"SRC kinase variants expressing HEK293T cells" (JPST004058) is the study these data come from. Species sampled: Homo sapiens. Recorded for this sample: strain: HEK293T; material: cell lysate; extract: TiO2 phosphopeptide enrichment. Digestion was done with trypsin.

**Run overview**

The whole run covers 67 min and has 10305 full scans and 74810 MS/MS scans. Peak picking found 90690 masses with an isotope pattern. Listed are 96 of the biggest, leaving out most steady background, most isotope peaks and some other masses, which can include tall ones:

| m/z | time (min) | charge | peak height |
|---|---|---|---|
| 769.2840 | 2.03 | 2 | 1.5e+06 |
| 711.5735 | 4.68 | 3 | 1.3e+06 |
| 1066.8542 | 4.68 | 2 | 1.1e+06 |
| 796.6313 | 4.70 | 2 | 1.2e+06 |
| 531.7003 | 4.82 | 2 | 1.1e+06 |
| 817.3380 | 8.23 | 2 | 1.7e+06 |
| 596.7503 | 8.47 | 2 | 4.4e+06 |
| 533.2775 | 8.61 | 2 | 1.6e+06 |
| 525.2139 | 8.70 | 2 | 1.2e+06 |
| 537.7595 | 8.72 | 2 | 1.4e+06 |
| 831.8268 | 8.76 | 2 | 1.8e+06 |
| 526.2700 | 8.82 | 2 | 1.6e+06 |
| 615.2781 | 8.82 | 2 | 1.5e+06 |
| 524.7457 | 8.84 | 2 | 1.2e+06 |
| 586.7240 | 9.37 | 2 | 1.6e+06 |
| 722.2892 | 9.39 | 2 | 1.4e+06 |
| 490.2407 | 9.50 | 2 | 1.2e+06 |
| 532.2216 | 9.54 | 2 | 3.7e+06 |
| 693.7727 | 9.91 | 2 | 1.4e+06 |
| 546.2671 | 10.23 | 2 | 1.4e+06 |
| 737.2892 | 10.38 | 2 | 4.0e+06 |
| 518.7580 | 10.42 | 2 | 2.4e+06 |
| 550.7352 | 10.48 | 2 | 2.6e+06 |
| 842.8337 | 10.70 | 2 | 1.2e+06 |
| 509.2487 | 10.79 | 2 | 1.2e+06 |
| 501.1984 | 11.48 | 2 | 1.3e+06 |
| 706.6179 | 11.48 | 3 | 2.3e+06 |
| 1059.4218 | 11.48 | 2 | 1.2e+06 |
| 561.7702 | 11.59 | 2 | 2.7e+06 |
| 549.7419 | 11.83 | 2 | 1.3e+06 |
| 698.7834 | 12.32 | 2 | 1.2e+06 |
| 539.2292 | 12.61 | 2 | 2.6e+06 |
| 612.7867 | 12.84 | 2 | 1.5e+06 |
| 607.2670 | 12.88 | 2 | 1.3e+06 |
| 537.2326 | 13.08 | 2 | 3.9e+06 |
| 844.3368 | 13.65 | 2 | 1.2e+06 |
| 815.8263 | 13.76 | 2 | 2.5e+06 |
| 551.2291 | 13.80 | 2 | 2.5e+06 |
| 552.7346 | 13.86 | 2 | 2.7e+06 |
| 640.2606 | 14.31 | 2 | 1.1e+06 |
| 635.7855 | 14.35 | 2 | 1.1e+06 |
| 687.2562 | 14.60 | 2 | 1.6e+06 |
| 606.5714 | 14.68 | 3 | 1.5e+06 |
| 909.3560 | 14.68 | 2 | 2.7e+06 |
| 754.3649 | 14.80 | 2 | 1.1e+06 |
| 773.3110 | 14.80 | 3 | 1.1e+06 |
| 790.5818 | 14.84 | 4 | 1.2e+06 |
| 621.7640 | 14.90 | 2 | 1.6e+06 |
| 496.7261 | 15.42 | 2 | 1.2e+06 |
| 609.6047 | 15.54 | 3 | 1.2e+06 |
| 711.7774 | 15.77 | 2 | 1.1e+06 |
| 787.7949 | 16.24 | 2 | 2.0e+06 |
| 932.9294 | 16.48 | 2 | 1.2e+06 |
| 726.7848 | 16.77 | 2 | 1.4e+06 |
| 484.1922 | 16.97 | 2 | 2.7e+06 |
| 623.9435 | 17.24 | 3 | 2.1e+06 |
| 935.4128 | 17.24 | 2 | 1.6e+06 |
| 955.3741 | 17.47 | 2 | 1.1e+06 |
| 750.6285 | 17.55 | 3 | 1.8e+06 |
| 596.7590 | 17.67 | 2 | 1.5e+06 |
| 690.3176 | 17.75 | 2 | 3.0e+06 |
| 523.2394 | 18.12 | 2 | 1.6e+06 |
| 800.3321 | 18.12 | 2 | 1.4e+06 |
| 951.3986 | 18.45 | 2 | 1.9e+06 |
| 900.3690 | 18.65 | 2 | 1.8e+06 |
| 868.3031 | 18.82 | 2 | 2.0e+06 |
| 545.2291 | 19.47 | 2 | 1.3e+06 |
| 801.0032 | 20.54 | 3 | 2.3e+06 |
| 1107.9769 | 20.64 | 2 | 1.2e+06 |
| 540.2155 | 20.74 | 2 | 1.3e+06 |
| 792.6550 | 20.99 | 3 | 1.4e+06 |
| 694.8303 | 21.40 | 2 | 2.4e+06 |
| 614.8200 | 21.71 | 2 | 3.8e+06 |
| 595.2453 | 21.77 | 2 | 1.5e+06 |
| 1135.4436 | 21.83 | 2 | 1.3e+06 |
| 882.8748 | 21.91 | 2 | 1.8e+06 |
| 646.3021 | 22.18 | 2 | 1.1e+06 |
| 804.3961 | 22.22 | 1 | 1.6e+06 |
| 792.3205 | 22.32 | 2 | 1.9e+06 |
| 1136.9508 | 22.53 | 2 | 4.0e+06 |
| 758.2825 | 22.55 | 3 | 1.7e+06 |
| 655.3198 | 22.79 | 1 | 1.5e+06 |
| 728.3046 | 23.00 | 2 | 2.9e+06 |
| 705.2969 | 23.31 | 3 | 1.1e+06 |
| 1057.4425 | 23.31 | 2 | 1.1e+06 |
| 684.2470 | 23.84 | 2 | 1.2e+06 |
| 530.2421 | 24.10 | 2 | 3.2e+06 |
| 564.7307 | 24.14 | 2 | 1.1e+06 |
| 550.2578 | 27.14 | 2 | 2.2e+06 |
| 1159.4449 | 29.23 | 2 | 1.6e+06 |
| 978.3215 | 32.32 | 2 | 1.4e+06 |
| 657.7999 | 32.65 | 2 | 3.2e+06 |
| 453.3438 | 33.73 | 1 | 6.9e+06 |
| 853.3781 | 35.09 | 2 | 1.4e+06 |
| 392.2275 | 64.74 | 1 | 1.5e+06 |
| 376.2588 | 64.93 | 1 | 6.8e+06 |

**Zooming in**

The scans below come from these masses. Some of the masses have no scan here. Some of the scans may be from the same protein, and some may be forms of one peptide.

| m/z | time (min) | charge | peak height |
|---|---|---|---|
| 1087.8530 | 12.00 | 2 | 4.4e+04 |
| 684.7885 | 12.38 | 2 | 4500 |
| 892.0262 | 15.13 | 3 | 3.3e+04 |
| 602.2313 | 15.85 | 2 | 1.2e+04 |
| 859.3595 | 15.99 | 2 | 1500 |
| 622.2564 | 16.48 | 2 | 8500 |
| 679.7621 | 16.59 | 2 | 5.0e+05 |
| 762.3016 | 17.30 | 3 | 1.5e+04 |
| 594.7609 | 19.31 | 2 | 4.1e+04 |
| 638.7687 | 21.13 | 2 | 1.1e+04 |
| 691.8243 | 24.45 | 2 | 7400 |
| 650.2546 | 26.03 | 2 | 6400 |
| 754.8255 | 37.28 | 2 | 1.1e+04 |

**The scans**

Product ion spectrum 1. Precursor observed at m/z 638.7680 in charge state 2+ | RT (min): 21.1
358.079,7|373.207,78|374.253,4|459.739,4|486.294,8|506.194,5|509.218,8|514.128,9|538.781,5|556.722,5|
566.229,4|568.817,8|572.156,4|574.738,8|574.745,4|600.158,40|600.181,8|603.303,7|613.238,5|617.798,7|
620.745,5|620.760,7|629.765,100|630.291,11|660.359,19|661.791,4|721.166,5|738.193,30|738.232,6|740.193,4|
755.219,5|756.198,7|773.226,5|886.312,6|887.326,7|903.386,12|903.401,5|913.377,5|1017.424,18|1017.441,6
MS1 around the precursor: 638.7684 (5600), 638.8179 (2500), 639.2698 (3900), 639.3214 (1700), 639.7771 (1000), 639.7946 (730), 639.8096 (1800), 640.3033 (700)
Match: QMNY[Phospho]SSLPEK (prob. 0.99)
Protein: Ras-related protein Rap-2c (RAP2C, Q9Y3L5)
Fragment annotation:
mz,ion
358.079,int(NY[Phospho])
373.207,y3
486.294,y4
509.218,y8 2+
566.229,y9-NH3 2+
574.738,y9 2+
600.158,b4-NH3
629.765,prec-H2O 2+
660.359,y6
773.226,b6-H2O
886.312,b7-H2O
903.386,y7
1017.424,y8

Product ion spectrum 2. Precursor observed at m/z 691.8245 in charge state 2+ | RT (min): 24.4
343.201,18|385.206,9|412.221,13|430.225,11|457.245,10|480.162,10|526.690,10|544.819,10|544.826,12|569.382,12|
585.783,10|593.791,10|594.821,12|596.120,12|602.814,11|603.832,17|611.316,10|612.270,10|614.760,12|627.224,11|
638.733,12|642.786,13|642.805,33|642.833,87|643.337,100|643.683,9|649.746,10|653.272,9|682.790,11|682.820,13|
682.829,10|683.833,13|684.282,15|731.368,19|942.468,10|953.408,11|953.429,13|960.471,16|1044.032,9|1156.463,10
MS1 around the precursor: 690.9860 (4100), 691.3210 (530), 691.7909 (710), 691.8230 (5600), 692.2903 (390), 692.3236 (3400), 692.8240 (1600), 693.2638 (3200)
Match: KVDSPFGPGS[Phospho]PSK (prob. 0.60); or KVDSPFGPGSPS[Phospho]K (prob. 0.30)
Protein: 5'-AMP-activated protein kinase subunit gamma-2 (PRKAG2, Q9UGJ0)
Fragment annotation for the first candidate:
mz,ion
343.201,b3
412.221,b4-H2O
430.225,b4
457.245,y5-H3PO4
611.316,y7-H3PO4
642.833,prec-H3PO4 2+
643.337,prec-H3PO4 2+ M+1
682.820,prec-H2O 2+
731.368,b7
942.468,y10-H3PO4
953.408,y9

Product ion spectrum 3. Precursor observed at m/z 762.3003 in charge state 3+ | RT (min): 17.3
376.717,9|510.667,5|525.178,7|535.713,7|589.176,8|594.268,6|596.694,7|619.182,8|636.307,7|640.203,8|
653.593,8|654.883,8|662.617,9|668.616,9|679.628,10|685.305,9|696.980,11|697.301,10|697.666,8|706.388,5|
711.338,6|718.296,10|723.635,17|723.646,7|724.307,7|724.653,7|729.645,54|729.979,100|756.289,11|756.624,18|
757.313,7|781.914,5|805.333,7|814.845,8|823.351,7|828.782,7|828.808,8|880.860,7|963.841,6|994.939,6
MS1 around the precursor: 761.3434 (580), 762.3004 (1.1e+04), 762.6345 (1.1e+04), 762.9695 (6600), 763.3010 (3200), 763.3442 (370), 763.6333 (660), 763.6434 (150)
Match: NS[Phospho]SRDS[Phospho]GRGDSVSDSGSDALR (prob. 0.40); or NSS[Phospho]RDS[Phospho]GRGDSVSDSGSDALR (prob. 0.30); or anything else (prob. 0.30)
Protein: Programmed cell death protein 4 (PDCD4, Q53EL6), if the peptide is right
Fragment annotation for the first candidate:
mz,ion
510.667,b8 2+
525.178,b4
596.694,b10 2+
640.203,b5
668.616,y19 3+
711.338,y14 2+
729.645,prec-H3PO4 3+
729.979,prec-H3PO4 3+ M+1
756.289,prec-H2O 3+
756.624,prec-NH3 3+
814.845,y16-NH3 2+
823.351,y16 2+
880.860,y17 2+
963.841,b18 2+

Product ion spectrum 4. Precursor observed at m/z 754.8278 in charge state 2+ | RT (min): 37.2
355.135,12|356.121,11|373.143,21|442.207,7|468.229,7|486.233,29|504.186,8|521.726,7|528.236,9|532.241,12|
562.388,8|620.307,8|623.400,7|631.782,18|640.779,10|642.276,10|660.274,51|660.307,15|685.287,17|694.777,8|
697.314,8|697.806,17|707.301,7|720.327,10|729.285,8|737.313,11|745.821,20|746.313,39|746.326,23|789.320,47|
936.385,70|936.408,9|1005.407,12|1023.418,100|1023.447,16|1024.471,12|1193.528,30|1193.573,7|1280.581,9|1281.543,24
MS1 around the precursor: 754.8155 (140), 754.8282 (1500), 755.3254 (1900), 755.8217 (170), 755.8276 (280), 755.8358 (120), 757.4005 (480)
Match: NNSGLSFEELY[Phospho]R (prob. 0.99)
Protein: Cullin-3 (CUL3, Q13618)
Fragment annotation:
mz,ion
355.135,b4-H2O
356.121,b4-NH3
373.143,b4
468.229,b5-H2O
486.233,b5
631.782,y10-H2O 2+
640.779,y10 2+
642.276,y4-H2O
660.274,y4
697.806,y11 2+
720.327,b7
745.821,prec-H2O 2+
746.313,prec-NH3 2+
746.326,prec-H2O 2+ M+1
789.320,y5
936.385,y6
1005.407,y7-H2O
1023.418,y7
1193.528,y9
1280.581,y10

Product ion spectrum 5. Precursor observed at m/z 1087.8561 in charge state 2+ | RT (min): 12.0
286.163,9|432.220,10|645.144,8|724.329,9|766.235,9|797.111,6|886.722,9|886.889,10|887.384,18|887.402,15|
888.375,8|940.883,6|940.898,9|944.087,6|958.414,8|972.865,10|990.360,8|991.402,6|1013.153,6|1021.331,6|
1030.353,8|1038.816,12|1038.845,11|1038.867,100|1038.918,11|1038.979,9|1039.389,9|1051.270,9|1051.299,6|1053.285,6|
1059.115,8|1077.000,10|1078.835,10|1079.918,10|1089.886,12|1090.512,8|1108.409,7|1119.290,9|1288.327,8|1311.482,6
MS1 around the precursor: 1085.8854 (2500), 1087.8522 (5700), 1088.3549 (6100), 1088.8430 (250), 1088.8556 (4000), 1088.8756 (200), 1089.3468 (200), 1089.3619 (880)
Match: RES[Phospho]DES[Phospho]GES[Phospho]APDEGGEGAR (prob. 0.55); or anything else (prob. 0.45)
Protein: Autophagy-related protein 9A (ATG9A, Q7Z3C6), if the peptide is right
Fragment annotation:
mz,ion
432.220,y4
766.235,b6-H3PO4
887.384,y9
958.414,y10
1038.867,prec-H3PO4 2+
1078.835,prec-H2O 2+
1311.482,y13

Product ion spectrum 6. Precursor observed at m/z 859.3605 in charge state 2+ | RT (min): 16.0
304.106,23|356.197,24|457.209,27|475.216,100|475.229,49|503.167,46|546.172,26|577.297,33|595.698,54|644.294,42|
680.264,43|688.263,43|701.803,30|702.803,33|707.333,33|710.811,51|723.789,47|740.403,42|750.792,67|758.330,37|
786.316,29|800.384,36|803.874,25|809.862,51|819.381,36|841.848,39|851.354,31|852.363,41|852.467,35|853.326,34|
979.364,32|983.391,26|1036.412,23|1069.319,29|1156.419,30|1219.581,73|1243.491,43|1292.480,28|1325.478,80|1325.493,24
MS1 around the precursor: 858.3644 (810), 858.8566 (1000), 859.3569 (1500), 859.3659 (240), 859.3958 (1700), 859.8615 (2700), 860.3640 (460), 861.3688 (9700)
Match: SDSGKPYY[Phospho]YNSQTK (prob. 0.55); or SDSGKPYYY[Phospho]NSQTK (prob. 0.25); or SDSGKPY[Phospho]YYNSQTK (prob. 0.05)
Protein: Pre-mRNA-processing factor 40 homolog A (PRPF40A, O75400)
Fragment annotation for the first candidate:
mz,ion
457.209,b5-H2O
475.216,b5
577.297,y5
758.330,y12 2+
786.316,b13 2+
983.391,y7
1243.491,y9
1325.478,b11-NH3

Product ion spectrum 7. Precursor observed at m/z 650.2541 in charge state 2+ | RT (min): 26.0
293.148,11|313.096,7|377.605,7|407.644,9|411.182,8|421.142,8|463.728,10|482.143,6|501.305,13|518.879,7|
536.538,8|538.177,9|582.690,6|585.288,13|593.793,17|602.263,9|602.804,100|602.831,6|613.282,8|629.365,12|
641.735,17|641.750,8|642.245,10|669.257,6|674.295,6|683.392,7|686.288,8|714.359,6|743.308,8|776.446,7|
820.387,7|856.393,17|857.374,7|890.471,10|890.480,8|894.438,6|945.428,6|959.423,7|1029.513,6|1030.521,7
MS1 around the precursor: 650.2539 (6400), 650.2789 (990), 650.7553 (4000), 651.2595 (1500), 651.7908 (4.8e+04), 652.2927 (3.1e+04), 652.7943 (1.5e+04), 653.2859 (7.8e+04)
Match: not identified

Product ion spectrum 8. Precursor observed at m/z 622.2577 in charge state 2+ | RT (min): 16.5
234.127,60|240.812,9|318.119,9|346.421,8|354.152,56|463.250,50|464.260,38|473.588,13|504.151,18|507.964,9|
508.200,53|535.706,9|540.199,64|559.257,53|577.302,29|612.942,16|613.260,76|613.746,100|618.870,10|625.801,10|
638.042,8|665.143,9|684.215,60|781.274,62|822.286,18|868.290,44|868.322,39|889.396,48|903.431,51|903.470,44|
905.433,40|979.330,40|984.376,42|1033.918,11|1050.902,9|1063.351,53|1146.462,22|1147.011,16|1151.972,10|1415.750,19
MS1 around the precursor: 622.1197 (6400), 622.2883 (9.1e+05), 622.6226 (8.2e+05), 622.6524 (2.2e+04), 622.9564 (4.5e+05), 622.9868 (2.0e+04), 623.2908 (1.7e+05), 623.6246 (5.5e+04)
Match: PY[Phospho]YYNSQTK (prob. 0.98)
Protein: Pre-mRNA-processing factor 40 homolog A (PRPF40A, O75400)
Fragment annotation:
mz,ion
463.250,y4
504.151,b3
577.302,y5
613.260,prec-H2O 2+
613.746,prec-NH3 2+
684.215,int(Y[Phospho]YYN)
781.274,b5
868.290,b6
903.431,y7
979.330,b7-NH3
1146.462,y8

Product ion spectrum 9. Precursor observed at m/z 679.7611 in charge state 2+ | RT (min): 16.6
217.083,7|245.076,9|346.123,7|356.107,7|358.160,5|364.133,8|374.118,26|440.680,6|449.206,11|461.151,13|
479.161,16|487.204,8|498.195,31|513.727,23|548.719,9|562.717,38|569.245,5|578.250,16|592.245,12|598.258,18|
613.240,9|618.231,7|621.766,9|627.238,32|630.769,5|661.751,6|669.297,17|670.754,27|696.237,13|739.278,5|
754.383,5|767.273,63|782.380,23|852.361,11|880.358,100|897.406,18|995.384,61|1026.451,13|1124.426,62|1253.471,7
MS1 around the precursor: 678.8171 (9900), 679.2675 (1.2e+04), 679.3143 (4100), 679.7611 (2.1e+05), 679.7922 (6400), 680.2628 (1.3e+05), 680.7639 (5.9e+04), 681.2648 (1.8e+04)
Match: ARGDS[Phospho]EALDEES (prob. 0.99)
Protein: Hepatoma-derived growth factor-related protein 2 (HDGFL2, Q7Z4V5)
Fragment annotation:
mz,ion
217.083,y2-H2O
245.076,int(DE)
346.123,y3-H2O
356.107,int(DEE-H2O)
358.160,int(LDE)
364.133,y3
374.118,int(DEE)
440.680,b8 2+
449.206,b9-H3PO4 2+
461.151,y4-H2O
479.161,y4
487.204,int(LDEE)
498.195,b9 2+
513.727,b10-H3PO4 2+
562.717,b10 2+
578.250,b11-H3PO4 2+
592.245,y5
598.258,b6-H3PO4
618.231,b11-H2O 2+
627.238,b11 2+
630.769,prec-H3PO4 2+
669.297,b7-H3PO4
670.754,prec-H2O 2+
696.237,b6
739.278,a7
767.273,b7
782.380,b8-H3PO4
852.361,a8
880.358,b8
897.406,b9-H3PO4
995.384,b9
1026.451,b10-H3PO4
1124.426,b10
1253.471,b11

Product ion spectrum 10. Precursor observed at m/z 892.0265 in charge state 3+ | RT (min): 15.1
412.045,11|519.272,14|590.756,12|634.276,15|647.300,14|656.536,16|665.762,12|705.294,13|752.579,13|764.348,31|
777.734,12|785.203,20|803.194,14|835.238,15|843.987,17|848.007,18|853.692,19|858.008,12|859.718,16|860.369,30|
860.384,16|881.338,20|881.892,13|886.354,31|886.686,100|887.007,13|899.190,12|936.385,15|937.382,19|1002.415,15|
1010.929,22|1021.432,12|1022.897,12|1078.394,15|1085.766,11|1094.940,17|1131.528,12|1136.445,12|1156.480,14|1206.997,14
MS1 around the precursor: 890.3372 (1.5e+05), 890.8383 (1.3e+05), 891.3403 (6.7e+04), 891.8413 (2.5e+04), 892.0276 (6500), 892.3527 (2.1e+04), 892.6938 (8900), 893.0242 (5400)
Match: NGSLDS[Phospho]PGKQDTEEDEEEDEKDK (prob. 0.75); or NGS[Phospho]LDSPGKQDTEEDEEEDEKDK (prob. 0.15)
Protein: Nuclear migration protein nudC (NUDC, Q9Y266)
Fragment annotation for the first candidate:
mz,ion
519.272,y4
705.294,b13 2+
886.354,prec-NH3 3+
936.385,b9
1002.415,y17-NH3 2+
1010.929,y17 2+
1021.432,y8
1078.394,b19 2+
1136.445,y9

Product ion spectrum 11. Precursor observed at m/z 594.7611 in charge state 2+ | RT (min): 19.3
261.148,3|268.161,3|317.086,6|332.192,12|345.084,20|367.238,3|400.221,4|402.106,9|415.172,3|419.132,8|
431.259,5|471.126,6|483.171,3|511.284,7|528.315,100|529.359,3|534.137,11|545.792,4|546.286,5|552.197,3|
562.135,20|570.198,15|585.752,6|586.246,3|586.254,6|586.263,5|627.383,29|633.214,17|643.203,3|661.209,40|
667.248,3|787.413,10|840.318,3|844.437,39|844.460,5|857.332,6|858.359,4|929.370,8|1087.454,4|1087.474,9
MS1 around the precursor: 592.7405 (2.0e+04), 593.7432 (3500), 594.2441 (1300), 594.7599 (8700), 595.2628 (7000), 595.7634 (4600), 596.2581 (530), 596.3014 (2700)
Match: TY[Phospho]GC[Carbamidomethyl]VPVANK (prob. 0.99)
Protein: Sperm-associated antigen 7 (SPAG7, O75391)
Fragment annotation:
mz,ion
317.086,a2
332.192,y3
345.084,b2
402.106,b3
431.259,y4
511.284,y5-NH3
528.315,y5
562.135,b4
585.752,prec-H2O 2+
586.246,prec-NH3 2+
586.254,prec-H2O 2+ M+1
627.383,y6
633.214,a5
643.203,b5-H2O
661.209,b5
787.413,y7
844.437,y8
857.332,b7
1087.474,y9

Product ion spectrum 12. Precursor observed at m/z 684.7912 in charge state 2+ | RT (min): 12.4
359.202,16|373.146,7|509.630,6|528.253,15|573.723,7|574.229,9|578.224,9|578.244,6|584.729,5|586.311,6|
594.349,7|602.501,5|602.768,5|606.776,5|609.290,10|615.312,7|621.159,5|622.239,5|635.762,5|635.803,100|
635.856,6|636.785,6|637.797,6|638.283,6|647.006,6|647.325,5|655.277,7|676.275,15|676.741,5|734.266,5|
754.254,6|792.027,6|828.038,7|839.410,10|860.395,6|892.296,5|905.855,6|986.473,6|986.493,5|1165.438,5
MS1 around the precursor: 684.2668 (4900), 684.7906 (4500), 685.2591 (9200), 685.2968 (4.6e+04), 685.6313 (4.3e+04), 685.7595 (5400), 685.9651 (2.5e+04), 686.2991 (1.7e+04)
Match: SQS[Phospho]FSHQQPSR (prob. 0.85); or S[Phospho]QSFSHQQPSR (prob. 0.15)
Protein: Trafficking protein particle complex subunit 14 (TRAPPC14, Q8WVR3)
Fragment annotation for the first candidate:
mz,ion
359.202,y3
528.253,y9-H3PO4 2+
615.312,y5
635.803,prec-H3PO4 2+
676.275,prec-NH3 2+
754.254,b6
839.410,y7
986.473,y8

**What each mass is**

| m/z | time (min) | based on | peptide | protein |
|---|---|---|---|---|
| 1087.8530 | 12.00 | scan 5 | RES[Phospho]DES[Phospho]GES[Phospho]APDEGGEGAR (uncertain) | ATG9A, if the peptide is right |
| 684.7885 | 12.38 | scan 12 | SQS[Phospho]FSHQQPSR (site uncertain) | TRAPPC14 |
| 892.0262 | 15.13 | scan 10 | NGSLDS[Phospho]PGKQDTEEDEEEDEKDK (site uncertain) | NUDC |
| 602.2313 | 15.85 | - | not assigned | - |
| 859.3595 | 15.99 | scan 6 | SDSGKPYY[Phospho]YNSQTK (site uncertain) | PRPF40A |
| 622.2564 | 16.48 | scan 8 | PY[Phospho]YYNSQTK | PRPF40A |
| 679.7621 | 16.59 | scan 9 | ARGDS[Phospho]EALDEES | HDGFL2 |
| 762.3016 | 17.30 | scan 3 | NS[Phospho]SRDS[Phospho]GRGDSVSDSGSDALR (only a guess) | PDCD4, if the peptide is right |
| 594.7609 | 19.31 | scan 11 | TY[Phospho]GC[Carbamidomethyl]VPVANK | SPAG7 |
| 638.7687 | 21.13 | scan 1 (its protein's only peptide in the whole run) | QMNY[Phospho]SSLPEK | RAP2C (rests on one peptide) |
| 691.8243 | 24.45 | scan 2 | KVDSPFGPGS[Phospho]PSK (site uncertain) | PRKAG2 |
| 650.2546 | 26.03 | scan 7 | not assigned | - |
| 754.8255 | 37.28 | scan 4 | NNSGLSFEELY[Phospho]R | CUL3 |

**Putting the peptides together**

- Scans 6 and 8: 2 peptides of Pre-mRNA-processing factor 40 homolog A (PRPF40A, O75400). These scans cover residues 192-205 of its 957 residues.